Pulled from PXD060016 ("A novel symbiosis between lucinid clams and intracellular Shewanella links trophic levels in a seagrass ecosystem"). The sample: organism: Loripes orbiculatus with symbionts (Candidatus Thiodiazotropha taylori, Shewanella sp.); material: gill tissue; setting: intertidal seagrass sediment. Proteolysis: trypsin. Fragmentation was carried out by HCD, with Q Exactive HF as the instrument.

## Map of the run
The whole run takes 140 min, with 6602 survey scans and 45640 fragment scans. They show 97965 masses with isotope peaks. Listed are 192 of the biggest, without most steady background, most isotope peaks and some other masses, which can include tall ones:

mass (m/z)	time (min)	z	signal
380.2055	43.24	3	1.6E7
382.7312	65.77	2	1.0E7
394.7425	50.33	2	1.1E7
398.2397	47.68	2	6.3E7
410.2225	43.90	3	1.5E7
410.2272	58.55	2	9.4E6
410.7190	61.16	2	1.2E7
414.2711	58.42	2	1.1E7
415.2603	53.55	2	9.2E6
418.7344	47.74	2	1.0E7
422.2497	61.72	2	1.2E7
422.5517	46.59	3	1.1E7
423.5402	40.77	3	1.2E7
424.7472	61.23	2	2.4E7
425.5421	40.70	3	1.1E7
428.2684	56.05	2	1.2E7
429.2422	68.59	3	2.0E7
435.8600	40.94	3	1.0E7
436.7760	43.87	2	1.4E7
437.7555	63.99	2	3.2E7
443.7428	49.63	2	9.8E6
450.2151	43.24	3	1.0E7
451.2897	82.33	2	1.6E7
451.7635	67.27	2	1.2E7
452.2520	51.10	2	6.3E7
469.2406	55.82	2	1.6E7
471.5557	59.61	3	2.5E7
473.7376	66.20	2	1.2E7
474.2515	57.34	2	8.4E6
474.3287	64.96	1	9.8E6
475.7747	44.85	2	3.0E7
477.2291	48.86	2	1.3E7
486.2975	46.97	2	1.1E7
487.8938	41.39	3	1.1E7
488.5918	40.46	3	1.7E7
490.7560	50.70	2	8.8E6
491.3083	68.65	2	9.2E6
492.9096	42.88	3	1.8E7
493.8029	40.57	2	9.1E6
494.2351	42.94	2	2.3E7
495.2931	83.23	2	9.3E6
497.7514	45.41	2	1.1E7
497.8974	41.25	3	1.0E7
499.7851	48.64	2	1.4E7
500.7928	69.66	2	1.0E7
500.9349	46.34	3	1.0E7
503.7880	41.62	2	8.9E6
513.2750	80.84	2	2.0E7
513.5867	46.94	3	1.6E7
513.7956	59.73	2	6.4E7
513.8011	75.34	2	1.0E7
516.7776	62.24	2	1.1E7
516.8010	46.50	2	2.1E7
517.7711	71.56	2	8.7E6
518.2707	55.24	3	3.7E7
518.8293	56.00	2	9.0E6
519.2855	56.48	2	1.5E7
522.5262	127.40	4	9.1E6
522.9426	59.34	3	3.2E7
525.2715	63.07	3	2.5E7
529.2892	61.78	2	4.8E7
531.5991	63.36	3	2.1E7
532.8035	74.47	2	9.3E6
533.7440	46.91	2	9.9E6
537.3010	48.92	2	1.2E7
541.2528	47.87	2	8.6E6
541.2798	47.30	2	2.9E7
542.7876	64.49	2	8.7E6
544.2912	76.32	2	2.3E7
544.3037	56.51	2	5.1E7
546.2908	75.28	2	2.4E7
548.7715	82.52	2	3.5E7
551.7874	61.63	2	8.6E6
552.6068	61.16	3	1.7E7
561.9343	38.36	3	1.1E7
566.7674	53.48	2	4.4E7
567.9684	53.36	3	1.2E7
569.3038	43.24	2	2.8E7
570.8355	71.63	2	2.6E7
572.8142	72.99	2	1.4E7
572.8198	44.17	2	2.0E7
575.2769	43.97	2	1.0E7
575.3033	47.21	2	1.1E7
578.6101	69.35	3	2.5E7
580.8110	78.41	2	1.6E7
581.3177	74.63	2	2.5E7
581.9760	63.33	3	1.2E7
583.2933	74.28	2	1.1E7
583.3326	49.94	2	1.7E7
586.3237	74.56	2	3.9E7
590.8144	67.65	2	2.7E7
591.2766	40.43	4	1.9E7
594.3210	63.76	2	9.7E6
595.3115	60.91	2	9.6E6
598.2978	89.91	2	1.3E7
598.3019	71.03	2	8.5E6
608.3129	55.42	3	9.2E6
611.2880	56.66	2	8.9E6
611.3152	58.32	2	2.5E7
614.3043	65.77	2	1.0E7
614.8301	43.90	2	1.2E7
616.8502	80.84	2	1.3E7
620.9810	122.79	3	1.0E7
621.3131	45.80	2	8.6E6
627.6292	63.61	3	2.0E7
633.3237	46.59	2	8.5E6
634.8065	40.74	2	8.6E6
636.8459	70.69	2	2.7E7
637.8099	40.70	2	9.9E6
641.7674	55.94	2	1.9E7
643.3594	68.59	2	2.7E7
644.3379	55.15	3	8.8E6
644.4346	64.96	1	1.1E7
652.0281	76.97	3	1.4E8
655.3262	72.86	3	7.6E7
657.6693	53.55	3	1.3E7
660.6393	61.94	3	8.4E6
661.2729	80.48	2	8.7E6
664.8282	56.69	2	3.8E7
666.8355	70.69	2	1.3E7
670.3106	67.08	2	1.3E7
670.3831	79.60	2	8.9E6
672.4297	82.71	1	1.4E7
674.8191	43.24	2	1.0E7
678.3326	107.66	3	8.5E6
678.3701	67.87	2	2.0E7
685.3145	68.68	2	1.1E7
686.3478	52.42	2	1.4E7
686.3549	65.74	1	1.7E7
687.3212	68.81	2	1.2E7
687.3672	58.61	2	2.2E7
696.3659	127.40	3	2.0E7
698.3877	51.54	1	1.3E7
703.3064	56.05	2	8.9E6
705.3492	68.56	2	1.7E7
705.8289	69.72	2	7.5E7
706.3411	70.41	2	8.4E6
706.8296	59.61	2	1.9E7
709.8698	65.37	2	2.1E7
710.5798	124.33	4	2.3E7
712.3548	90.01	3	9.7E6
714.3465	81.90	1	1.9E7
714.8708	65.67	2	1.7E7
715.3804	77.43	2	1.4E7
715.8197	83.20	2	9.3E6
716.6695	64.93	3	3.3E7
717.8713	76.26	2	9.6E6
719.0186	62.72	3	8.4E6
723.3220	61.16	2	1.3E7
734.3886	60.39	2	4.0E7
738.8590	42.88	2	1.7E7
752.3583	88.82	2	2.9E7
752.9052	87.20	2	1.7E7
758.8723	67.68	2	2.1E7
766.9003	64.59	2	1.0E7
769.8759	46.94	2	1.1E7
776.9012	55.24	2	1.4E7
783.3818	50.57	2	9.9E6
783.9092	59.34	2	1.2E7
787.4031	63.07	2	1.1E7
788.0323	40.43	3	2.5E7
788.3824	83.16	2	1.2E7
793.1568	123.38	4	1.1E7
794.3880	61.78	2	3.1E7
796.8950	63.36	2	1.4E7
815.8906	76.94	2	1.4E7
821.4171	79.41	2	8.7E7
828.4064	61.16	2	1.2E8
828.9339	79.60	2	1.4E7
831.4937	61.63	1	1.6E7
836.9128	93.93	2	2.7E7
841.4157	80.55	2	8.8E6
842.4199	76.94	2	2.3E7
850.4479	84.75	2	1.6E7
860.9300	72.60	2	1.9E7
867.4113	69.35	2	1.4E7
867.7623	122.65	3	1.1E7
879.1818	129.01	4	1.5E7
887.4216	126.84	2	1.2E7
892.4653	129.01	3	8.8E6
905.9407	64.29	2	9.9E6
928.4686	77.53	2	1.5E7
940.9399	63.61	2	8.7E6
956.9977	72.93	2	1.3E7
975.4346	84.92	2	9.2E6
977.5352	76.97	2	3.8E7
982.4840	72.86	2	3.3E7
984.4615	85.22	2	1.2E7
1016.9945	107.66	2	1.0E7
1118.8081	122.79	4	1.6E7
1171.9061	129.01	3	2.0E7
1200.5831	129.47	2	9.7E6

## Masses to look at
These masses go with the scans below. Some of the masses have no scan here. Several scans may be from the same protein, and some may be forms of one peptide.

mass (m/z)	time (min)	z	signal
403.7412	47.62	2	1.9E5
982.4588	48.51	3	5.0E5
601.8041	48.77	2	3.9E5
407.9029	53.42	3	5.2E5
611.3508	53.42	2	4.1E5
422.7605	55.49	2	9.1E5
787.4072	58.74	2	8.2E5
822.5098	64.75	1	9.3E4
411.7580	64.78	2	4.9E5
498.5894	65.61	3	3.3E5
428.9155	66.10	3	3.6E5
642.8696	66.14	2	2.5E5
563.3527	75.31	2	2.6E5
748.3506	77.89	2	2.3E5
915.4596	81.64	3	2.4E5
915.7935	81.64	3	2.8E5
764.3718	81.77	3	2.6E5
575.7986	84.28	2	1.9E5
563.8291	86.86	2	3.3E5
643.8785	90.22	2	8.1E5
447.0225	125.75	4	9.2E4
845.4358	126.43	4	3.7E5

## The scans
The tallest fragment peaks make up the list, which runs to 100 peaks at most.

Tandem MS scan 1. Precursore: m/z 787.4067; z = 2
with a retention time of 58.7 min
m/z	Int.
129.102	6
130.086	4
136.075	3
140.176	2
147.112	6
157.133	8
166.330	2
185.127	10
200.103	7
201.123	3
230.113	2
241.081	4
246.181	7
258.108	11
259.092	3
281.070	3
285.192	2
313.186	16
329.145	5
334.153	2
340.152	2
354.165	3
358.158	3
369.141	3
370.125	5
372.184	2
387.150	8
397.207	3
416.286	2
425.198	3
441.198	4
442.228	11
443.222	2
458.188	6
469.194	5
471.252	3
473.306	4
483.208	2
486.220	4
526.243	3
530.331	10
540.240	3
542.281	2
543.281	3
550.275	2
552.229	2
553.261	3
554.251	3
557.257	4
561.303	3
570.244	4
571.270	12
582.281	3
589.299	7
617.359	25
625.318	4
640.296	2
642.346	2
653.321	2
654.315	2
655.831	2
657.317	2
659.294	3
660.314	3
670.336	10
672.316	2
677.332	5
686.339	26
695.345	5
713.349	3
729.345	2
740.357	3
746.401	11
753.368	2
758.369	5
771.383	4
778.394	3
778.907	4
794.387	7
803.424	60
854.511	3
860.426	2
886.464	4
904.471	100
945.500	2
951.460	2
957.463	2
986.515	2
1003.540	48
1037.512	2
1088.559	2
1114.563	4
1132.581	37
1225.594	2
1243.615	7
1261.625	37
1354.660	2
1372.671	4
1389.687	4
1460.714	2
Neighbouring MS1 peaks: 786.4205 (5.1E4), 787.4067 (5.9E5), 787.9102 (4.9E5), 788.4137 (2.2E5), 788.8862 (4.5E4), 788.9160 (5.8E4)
Possible sequences:
- LAQEEVTGESGGGLVK, probability 99%
Explained peaks:
129.10	y1-H2O
130.09	y1-NH3
147.11	y1
157.13	a2
185.13	b2
200.10	internal AQ
201.12	internal VT
230.11	internal QE-CO
241.08	internal EE-H2O
246.18	y2
258.11	internal QE
259.09	internal EE
285.19	a3
313.19	b3
329.15	internal AQE
340.15	internal EEV-H2O
358.16	internal EEV
369.14	internal QEE-H2O
387.15	internal QEE
416.29	y4
425.20	b4-NH3
442.23	b4
458.19	internal AQEE
473.31	y5
486.22	internal QEEV
530.33	y6
553.26	b5-H2O
571.27	b5
617.36	y7
642.35	a6
670.34	b6
686.34	y14-H2O^2+
695.35	y14^2+
746.40	y8
753.37	b7-H2O
771.38	b7
778.39	prec-H2O^2+
803.42	y9
886.46	y10-H2O
904.47	y10
986.52	y11-NH3
1003.54	y11
1114.56	y12-H2O
1132.58	y12
1243.62	y13-H2O
1261.63	y13
1389.69	y14
1460.71	y15

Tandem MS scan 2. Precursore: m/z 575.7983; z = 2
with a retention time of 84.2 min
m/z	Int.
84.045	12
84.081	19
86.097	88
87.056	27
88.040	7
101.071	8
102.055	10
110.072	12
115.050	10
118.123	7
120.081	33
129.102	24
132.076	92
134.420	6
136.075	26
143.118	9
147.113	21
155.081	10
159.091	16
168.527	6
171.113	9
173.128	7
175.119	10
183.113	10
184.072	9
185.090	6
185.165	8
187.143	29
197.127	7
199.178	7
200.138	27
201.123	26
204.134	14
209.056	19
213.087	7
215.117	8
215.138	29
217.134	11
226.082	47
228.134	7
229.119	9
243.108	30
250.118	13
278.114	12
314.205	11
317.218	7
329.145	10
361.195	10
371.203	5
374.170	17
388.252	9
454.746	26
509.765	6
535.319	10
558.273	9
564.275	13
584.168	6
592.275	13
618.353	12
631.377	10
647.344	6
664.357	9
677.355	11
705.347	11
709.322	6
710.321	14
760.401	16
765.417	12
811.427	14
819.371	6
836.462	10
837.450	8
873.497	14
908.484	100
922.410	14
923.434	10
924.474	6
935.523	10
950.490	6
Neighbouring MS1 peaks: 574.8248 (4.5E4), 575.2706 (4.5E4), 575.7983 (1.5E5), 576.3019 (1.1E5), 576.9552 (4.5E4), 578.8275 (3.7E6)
Possible sequences:
- NQPFEFALGK, probability 99%
Explained peaks:
84.05	E-H2O immonium
84.08	K-NH3 immonium
86.10	L/I immonium
87.06	a1
101.07	Q immonium
102.06	E immonium
120.08	F immonium
129.10	y1-H2O
147.11	y1
204.13	y2
215.12	a2
226.08	b2-NH3
243.11	b2
317.22	y3
374.17	internal PFE
388.25	y4
454.75	y8^2+
509.77	y9-H2O^2+
535.32	y5
592.28	internal PFEFA
647.34	y6-NH3
664.36	y6
811.43	y7
908.48	y8

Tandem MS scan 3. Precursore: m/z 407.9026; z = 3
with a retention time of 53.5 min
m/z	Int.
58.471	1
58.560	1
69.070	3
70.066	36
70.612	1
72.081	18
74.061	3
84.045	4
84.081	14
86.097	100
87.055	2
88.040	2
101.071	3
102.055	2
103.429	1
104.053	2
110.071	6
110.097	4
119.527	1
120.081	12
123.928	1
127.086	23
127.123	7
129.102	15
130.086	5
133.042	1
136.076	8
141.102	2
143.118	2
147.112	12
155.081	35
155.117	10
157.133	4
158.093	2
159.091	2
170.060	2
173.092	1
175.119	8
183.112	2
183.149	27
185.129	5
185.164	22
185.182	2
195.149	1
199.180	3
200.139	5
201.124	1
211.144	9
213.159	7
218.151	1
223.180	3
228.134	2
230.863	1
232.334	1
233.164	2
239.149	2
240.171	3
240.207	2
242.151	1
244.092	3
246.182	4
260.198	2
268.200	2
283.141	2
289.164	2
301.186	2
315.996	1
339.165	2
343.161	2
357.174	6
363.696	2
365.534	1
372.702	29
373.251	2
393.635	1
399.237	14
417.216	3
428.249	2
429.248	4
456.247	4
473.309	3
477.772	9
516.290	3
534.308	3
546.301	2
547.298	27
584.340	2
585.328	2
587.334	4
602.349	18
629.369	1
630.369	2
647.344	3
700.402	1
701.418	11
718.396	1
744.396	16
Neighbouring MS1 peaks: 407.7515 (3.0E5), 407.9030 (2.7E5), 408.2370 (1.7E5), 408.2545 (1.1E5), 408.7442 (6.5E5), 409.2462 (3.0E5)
Possible sequences:
- GPIPLPTKNER, probability 85%
Explained peaks:
70.07	P immonium
74.06	T immonium
84.05	E-H2O immonium
84.08	K-NH3 immonium
86.10	L/I immonium
87.06	N immonium
102.06	E immonium
127.09	a2
155.08	b2
158.09	y1-NH3
175.12	y1
183.15	internal PI-CO
211.14	internal PI
240.17	a3
244.09	internal NE
363.70	y6-H2O^2+
372.70	y6^2+
429.25	y7^2+
477.77	y8^2+
534.31	y9^2+
546.30	y4
647.34	y5
744.40	y6

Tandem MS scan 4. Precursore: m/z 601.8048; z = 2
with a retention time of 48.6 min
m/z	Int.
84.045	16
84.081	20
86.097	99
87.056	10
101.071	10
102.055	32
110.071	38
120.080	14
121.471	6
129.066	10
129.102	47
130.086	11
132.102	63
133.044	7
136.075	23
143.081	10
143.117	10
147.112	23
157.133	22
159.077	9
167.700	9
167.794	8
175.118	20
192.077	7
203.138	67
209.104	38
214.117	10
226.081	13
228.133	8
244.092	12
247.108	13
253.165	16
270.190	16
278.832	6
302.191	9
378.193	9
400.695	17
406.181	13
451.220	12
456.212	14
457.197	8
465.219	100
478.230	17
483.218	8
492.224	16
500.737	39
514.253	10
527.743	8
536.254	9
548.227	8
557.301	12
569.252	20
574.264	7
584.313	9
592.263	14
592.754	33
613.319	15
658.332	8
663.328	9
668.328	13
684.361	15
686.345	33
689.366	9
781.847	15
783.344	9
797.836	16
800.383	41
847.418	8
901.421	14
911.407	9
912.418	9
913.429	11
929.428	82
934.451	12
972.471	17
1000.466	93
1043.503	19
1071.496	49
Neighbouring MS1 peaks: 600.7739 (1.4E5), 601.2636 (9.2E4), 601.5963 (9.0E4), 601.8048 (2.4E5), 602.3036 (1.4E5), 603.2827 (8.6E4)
Possible sequences:
- IRTGEENEAAI, probability 99%
Explained peaks:
84.05	E-H2O immonium
86.10	L/I immonium
87.06	N immonium
102.06	E immonium
132.10	y1
143.08	internal AA
159.08	internal TG
203.14	y2
226.08	internal EN-H2O
244.09	internal EN
253.17	b2-NH3
270.19	b2
400.70	b7^2+
456.21	b8-H2O^2+
465.22	b8^2+
492.22	b9-NH3^2+
500.74	b9^2+
527.74	b10-NH3^2+
536.25	b10^2+
557.30	b5
668.33	b6-H2O
686.35	b6
800.38	b7
911.41	b8-H2O
912.42	b8-H2O iso1
929.43	b8
972.47	a9
1000.47	b9
1043.50	a10
1071.50	b10

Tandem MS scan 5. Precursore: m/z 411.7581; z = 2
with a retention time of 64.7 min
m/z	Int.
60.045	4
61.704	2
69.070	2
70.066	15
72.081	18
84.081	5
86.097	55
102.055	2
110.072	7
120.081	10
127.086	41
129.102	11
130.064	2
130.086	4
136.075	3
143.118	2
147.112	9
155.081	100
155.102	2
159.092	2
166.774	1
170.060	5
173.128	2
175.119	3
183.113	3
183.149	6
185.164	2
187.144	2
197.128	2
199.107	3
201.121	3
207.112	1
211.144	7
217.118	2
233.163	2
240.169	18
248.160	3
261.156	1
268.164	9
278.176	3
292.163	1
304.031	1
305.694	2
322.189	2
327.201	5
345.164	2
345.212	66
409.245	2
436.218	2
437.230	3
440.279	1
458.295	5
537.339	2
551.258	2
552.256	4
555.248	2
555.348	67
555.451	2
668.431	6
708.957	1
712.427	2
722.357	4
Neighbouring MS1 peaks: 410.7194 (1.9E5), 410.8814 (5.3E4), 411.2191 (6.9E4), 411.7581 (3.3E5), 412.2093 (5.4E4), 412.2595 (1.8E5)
Relative to scan 3, the neutral mass is about 399.18 Da lighter. Shared peaks include that scan's b2. Shifted by that mass, divided by the ion's charge: that scan's y4 to 147.11 (y1 here), y5 to 248.16 (y2 here), y6 to 345.21 (y3 here), y8^2+ to 278.18 (y5^2+ here).
Possible sequences:
- GPIPLPTK, probability 99%
Explained peaks:
70.07	P immonium
84.08	K-NH3 immonium
86.10	L/I immonium
127.09	a2
129.10	y1-H2O
130.09	y1-NH3
147.11	y1
155.08	b2
183.15	internal PI-CO
199.11	internal PT
211.14	internal PI
240.17	a3
248.16	y2
268.16	b3
278.18	y5^2+
327.20	y3-H2O
345.21	y3
409.25	internal PLPT
458.30	y4
537.34	y5-H2O
555.35	y5
668.43	y6

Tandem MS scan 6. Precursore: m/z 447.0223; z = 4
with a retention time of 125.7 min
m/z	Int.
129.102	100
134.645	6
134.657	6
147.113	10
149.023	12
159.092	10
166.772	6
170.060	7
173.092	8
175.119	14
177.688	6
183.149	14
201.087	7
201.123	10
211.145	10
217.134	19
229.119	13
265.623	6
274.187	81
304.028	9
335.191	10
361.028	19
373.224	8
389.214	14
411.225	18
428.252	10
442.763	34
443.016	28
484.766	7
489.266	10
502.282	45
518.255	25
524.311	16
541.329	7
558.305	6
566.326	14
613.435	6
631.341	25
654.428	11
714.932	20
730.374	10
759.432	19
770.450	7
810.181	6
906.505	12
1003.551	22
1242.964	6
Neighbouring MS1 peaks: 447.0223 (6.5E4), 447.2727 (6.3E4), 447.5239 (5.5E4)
Possible sequences:
- KVEAIIKPFKLEDVR, probability 99%
Explained peaks:
173.09	internal EA-CO
175.12	y1
201.09	internal EA
201.12	internal VE-CO
211.15	b2-NH3
229.12	internal VE
274.19	y2
335.19	y8^3+
373.22	internal KPF
389.21	y3
411.23	b4-NH3
428.25	b4
442.76	prec-NH3^4+
443.02	prec-NH3^4+ iso1
502.28	y8^2+
518.26	y4
524.31	b5-NH3
541.33	b5
566.33	y9^2+
631.34	y5
654.43	b6
714.93	y12^2+
730.37	internal PFKLED
759.43	y6
770.45	y13-H2O^2+
906.51	y7
1003.55	y8

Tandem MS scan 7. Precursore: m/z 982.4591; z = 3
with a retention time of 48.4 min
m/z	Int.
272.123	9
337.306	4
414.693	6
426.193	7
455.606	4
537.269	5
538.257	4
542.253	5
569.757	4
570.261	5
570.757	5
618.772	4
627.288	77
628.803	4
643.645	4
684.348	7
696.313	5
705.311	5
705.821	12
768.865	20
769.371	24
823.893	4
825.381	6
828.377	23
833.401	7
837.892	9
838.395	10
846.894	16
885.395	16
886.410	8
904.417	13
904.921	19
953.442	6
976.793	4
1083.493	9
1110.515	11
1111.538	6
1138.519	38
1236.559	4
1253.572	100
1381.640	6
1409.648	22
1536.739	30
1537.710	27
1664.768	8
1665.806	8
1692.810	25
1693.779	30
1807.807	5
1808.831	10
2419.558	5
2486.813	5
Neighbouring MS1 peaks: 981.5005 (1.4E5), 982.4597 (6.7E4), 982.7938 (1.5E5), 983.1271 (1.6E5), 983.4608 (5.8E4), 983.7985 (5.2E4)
Possible sequences: unknown

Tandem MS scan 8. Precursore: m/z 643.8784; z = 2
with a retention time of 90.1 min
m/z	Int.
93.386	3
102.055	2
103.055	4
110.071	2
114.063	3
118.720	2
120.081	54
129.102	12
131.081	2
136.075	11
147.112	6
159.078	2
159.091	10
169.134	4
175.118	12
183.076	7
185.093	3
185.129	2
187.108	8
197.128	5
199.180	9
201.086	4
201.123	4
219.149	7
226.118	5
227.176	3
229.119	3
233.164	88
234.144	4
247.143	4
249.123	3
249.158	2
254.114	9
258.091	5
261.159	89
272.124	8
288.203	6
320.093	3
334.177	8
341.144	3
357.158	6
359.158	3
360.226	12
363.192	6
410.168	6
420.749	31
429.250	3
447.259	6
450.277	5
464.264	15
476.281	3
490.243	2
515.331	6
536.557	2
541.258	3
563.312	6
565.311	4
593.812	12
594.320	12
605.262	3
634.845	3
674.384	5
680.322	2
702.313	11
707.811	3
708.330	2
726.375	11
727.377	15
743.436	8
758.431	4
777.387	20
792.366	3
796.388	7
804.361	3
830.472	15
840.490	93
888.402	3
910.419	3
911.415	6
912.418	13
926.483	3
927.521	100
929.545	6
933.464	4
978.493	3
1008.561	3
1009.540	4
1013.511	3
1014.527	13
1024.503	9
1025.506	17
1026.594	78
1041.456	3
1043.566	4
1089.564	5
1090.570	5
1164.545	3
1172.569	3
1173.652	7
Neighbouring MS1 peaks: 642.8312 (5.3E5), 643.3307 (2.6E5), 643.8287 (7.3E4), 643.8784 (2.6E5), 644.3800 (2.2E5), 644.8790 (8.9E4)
Possible sequences:
- IFVSPVEQVIR, probability 99%
Explained peaks:
102.06	E immonium
120.08	F immonium
169.13	internal PV-CO
175.12	y1
185.09	internal SP
187.11	internal VS
197.13	internal PV
201.12	internal VE-CO
219.15	internal FV-CO
229.12	internal VE
233.16	a2
247.14	internal FV
261.16	b2
288.20	y2
334.18	internal FVS
360.23	b3
420.75	y7^2+
429.25	b4-H2O
447.26	b4
464.26	y8^2+
515.33	y4
743.44	y6
840.49	y7
927.52	y8
1026.59	y9
1173.65	y10

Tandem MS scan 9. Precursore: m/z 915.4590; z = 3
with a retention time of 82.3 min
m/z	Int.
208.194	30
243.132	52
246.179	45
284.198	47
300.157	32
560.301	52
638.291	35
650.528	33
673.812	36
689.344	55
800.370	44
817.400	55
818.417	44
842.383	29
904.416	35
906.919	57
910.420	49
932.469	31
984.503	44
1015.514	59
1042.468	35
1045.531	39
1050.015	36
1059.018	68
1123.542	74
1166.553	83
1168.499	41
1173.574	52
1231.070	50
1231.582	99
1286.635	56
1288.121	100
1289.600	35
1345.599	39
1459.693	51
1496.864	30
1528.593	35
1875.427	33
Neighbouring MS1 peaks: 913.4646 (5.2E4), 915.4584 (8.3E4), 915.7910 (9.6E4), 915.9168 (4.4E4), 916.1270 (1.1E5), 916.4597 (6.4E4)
Possible sequences:
- AVIESESSAERDALLENLQEGQEVK, probability 90%
Explained peaks:
246.18	y2
284.20	b3
560.30	y5
689.34	y6
800.37	y7-NH3
817.40	y7
1050.02	y19-NH3^2+
1166.55	y21^2+
1173.57	y10
1231.07	y22^2+
1231.58	y22^2+ iso1
1286.64	y11
1345.60	b13

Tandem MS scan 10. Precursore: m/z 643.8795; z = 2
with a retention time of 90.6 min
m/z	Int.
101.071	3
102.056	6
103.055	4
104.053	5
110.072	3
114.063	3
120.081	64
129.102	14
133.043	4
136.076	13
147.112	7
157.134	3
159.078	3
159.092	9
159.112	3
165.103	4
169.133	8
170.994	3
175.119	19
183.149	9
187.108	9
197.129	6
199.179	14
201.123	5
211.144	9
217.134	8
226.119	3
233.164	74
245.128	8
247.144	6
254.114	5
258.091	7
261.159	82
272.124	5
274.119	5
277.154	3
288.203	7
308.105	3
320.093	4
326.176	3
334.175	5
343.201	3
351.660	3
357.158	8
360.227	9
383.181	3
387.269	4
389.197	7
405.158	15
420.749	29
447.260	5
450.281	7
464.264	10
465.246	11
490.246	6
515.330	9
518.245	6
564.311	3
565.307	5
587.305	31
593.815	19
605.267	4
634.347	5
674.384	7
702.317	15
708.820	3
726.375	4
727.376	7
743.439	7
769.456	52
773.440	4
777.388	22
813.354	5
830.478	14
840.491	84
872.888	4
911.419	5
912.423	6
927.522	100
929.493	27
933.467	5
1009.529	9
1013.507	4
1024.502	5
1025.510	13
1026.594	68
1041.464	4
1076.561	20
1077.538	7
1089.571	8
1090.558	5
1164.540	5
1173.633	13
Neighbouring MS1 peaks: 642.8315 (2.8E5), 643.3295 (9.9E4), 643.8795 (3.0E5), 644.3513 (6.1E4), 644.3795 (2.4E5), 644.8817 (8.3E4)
The same precursor as scan 8 and at about the same time. The peaks in common include that scan's y2, y4, y6, y7, y7^2+, y8, y8^2+ and y9.
Possible sequences:
- IFVSPVEQVIR, probability 99%
Explained peaks:
101.07	Q immonium
102.06	E immonium
120.08	F immonium
159.11	internal VS-CO
169.13	internal PV-CO
175.12	y1
187.11	internal VS
197.13	internal PV
233.16	a2
247.14	internal FV
261.16	b2
288.20	y2
334.18	internal FVS
360.23	b3
387.27	y3
420.75	y7^2+
447.26	b4
464.26	y8^2+
515.33	y4
743.44	y6
840.49	y7
927.52	y8
1026.59	y9

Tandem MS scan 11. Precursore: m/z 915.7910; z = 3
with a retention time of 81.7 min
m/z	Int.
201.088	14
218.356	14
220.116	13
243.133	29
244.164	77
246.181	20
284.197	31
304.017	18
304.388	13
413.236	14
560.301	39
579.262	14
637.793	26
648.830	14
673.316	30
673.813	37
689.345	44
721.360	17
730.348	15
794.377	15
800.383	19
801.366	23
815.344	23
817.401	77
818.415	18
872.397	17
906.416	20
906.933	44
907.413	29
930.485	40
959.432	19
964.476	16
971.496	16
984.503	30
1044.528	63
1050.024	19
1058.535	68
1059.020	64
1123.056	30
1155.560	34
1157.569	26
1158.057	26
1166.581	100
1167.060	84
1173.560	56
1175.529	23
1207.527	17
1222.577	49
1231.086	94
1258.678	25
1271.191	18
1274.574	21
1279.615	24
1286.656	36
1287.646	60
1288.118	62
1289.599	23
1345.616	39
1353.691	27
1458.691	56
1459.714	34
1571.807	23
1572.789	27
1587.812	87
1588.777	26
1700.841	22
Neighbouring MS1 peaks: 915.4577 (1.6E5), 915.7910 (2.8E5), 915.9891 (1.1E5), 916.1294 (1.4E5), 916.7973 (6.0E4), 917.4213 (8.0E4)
Possible sequences:
- AVIESESSAERDALLENLQEGQEVK picked at isotope +1, probability 99%
Explained peaks:
201.09	internal AE
243.13	internal IE
246.18	y2
284.20	b3
413.24	b4
560.30	y5
637.79	b12^2+
673.32	b13^2+
673.81	b13^2+ iso1
689.35	y6
800.38	y7-NH3
817.40	y7
930.49	y8
964.48	b18^2+
971.50	y17^2+
1044.53	y9
1050.02	y19-NH3^2+
1058.54	y19^2+
1123.06	y20^2+
1155.56	y10-H2O
1157.57	y21-H2O^2+
1158.06	y21-NH3^2+
1166.58	y21^2+
1173.56	y10
1222.58	y22-NH3^2+
1231.09	y22^2+
1274.57	b12
1286.66	y11
1287.65	y23^2+
1345.62	b13
1458.69	b14
1571.81	b15
1700.84	b16

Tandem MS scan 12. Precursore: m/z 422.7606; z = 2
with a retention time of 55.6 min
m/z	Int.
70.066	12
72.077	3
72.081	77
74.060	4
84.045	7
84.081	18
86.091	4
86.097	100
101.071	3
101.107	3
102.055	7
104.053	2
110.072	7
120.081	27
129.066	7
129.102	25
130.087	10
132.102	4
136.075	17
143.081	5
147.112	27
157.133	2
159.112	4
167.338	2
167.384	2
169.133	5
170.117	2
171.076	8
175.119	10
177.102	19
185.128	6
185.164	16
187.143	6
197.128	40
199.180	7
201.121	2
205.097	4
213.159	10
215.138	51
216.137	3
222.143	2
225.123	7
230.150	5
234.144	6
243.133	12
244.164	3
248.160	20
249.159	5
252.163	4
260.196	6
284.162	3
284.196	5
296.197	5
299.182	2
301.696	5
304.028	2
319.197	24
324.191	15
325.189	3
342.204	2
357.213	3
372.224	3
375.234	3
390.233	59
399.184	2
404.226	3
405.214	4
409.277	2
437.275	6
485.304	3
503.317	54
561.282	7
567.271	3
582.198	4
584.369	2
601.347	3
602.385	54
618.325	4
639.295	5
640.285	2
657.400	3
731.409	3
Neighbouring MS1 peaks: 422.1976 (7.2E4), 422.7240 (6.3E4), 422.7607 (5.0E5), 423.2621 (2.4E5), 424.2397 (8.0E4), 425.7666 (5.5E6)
Possible sequences:
- EIVLAATK, probability 95%
Explained peaks:
72.08	V immonium
74.06	T immonium
84.05	E-H2O immonium
84.08	K-NH3 immonium
86.10	L/I immonium
101.11	K immonium
102.06	a1
129.10	y1-H2O
130.09	y1-NH3
143.08	internal AA
147.11	y1
157.13	internal LA-CO
185.13	internal LA
185.16	internal IV-CO
213.16	internal IV
215.14	a2
225.12	b2-H2O
230.15	y2-H2O
243.13	b2
248.16	y2
252.16	y5^2+
284.20	internal VLA
301.70	y6^2+
319.20	y3
324.19	b3-H2O
342.20	b3
357.21	internal LAAT
372.22	y4-H2O
390.23	y4
437.28	b4-H2O
485.30	y5-H2O
503.32	y5
584.37	y6-H2O
602.39	y6

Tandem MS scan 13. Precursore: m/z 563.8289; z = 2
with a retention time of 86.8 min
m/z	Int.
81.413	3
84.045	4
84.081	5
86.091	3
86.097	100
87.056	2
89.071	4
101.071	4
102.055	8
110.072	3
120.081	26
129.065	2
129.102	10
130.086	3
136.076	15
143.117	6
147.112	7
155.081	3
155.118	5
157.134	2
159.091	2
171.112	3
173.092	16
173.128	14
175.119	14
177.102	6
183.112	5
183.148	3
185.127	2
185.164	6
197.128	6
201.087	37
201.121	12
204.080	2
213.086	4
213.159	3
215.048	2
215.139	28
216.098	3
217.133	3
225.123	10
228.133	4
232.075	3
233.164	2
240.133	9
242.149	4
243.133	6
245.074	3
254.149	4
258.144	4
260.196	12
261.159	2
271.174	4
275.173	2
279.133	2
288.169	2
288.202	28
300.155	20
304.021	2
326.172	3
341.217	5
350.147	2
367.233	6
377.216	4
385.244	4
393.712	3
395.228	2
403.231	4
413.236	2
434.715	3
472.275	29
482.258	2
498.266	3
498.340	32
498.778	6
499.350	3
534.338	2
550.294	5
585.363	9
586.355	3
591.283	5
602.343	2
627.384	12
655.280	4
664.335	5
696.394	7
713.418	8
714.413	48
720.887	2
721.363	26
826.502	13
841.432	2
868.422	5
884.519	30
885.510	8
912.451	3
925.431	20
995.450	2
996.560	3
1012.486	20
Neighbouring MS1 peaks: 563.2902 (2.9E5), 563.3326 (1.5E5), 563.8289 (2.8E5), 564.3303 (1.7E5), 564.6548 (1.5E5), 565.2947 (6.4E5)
Possible sequences:
- ELGLSEPLLR, probability 95%
Explained peaks:
84.05	E-H2O immonium
86.10	L/I immonium
102.06	a1
143.12	internal LG-CO
171.11	internal LG
175.12	y1
215.14	a2
225.12	b2-H2O
243.13	b2
271.17	y2-NH3
288.20	y2
300.16	b3
385.24	a4
395.23	b4-H2O
413.24	b4
482.26	b5-H2O
498.34	y4
627.38	y5
714.41	y6
884.52	y8
Another precursor seems to contribute: LSGFGNFDLR, 2+, precursor 563.29. Ions: b2 201.12, b3 258.14, y3 403.23, y4 550.29, y6 721.36, y9 1012.49

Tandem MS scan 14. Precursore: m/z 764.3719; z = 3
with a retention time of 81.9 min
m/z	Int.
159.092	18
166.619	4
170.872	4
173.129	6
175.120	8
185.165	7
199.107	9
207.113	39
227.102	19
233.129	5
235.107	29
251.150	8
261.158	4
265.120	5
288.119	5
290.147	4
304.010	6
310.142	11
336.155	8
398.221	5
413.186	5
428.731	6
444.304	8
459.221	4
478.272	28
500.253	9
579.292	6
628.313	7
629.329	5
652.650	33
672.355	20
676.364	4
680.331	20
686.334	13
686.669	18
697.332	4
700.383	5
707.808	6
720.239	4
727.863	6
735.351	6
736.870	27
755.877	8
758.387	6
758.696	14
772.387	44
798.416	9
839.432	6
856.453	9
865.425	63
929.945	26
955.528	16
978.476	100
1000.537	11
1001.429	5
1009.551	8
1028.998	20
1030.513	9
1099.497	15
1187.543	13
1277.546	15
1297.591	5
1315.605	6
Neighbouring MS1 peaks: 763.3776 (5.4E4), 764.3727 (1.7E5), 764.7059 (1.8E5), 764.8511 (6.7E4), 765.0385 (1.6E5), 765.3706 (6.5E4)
Possible sequences:
- AYTPEWAESVSDVPAEDIRR, probability 99%
Explained peaks:
159.09	W immonium
175.12	y1
199.11	internal TP
207.11	a2
227.10	internal PE
235.11	b2
265.12	internal YT
288.12	internal AES
336.16	b3
428.73	y7^2+
444.30	y3
478.27	y8^2+
579.29	y10^2+
652.65	y17^3+
672.36	y12^2+
686.33	y18^3+
686.67	y18^3+ iso1
727.86	y13-H2O^2+
736.87	y13^2+
758.70	prec-NH3^3+
772.39	y14^2+
839.43	y7-NH3
856.45	y7
865.43	y15^2+
929.95	y16^2+
955.53	y8
978.48	y17^2+
1029.00	y18^2+

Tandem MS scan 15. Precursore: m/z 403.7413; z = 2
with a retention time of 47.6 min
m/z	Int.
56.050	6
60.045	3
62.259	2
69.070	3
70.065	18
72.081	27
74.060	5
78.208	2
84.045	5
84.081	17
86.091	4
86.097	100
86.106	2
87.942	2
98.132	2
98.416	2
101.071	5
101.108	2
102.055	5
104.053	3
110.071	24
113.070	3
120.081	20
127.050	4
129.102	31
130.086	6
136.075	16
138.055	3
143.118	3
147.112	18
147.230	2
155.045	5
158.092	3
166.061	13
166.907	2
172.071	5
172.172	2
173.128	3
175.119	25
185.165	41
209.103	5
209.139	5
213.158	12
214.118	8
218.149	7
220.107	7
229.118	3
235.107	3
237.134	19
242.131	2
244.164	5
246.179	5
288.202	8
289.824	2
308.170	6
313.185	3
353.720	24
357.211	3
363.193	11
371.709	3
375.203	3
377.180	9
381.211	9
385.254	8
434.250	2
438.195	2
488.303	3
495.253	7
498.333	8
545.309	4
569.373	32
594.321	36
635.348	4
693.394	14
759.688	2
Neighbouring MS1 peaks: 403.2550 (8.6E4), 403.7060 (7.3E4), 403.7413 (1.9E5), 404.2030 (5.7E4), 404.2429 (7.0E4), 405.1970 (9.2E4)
Possible sequences:
- IVVNYAK, probability 95%
Explained peaks:
72.08	V immonium
84.08	K-NH3 immonium
86.10	L/I immonium
101.11	K immonium
129.10	y1-H2O
130.09	y1-NH3
136.08	Y immonium
147.11	y1
185.17	a2
213.16	b2
214.12	internal VN
218.15	y2
235.11	internal YA
313.19	internal VVN
377.18	internal VNY
381.21	y3
495.25	y4
594.32	y5
693.39	y6
Another precursor seems to contribute: VHAIPLR, 2+, precursor 403.26. Ions: y1 175.12, b2 237.13, y2 288.20, b3 308.17, y3 385.25, y4 498.33, y5 569.37

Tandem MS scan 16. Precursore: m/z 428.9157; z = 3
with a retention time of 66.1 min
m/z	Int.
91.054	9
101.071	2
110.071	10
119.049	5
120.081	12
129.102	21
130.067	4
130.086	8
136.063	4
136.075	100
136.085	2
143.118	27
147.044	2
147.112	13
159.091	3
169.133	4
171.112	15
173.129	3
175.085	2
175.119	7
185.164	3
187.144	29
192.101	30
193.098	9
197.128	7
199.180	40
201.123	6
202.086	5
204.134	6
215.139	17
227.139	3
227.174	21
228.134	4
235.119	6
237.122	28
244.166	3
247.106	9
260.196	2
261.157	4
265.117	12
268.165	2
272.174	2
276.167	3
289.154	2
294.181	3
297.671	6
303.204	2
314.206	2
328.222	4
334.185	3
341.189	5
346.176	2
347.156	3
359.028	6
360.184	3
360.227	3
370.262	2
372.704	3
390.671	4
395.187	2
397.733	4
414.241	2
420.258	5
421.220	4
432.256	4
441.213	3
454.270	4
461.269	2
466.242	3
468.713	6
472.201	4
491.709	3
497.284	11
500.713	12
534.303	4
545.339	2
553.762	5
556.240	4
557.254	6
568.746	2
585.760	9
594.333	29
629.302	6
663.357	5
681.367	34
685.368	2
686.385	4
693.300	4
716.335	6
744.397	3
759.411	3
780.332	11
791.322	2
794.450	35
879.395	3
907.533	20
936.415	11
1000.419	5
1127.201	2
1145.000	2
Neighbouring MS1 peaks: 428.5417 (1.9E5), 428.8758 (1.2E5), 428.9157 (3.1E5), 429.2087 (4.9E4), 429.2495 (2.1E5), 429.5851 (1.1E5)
Possible sequences:
- YTILISPHVNK, probability 99%
Explained peaks:
110.07	H immonium
129.10	y1-H2O
130.09	y1-NH3
136.08	Y immonium
147.11	y1
173.13	internal IS-CO
187.14	internal TI-CO
197.13	internal TI-H2O
199.18	internal IL-CO
201.12	internal IS
215.14	internal TI
227.17	internal IL
235.12	internal PH
237.12	a2
247.11	b2-H2O
261.16	y2
265.12	b2
289.15	y5-NH3^2+
297.67	y5^2+
314.21	internal LIS
328.22	internal TIL
334.19	internal PHV
341.19	y6^2+
360.23	y3
397.73	y7^2+
421.22	internal SPHV
454.27	y8^2+
497.28	y4
594.33	y5
663.36	y6-H2O
681.37	y6
794.45	y7
907.53	y8

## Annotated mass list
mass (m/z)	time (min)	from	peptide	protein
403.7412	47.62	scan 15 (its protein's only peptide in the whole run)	IVVNYAK	secY (rests on one peptide)
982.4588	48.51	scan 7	unknown	-
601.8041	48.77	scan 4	IRTGEENEAAI	P-II family nitrogen regulator (A0A9E4P408)
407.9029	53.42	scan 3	GPIPLPTKNER	rpsJ
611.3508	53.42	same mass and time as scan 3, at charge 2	GPIPLPTKNER	rpsJ
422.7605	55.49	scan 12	EIVLAATK	-
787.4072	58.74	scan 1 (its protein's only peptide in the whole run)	LAQEEVTGESGGGLVK	Nucleoid-associated protein JAZ07_18600 (A0A9E4P3W5) (rests on one peptide)
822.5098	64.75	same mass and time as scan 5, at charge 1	GPIPLPTK	rpsJ
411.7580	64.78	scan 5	GPIPLPTK	rpsJ
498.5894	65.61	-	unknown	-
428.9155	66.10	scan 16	YTILISPHVNK	rpsJ
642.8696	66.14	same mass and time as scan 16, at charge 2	YTILISPHVNK	rpsJ
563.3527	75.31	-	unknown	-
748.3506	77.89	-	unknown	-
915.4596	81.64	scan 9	AVIESESSAERDALLENLQEGQEVK	-
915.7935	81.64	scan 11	AVIESESSAERDALLENLQEGQEVK picked at isotope +1	-
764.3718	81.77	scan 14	AYTPEWAESVSDVPAEDIRR	-
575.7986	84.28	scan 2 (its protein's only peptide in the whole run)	NQPFEFALGK	Peptidyl-prolyl cis-trans isomerase (A0A9E4N4L7) (rests on one peptide)
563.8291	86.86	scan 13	ELGLSEPLLR	-
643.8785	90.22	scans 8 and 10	IFVSPVEQVIR	P-II family nitrogen regulator (A0A9E4P408)
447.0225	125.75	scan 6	KVEAIIKPFKLEDVR	P-II family nitrogen regulator (A0A9E4P408)
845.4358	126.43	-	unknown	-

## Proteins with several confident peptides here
- Scans 3, 5 and 16: 3 peptides of Small ribosomal subunit protein uS10 (rpsJ, A0A944QVA9, Candidatus Thiodiazotropha). These scans cover residues 38-59 of its 103 residues.
- Scans 4, 6, 8 and 10: 3 peptides of P-II family nitrogen regulator (JAZ07_07440, A0A9E4P408, Candidatus Thiodiazotropha). These scans cover residues 3-17 and 91-112 of its 112 residues.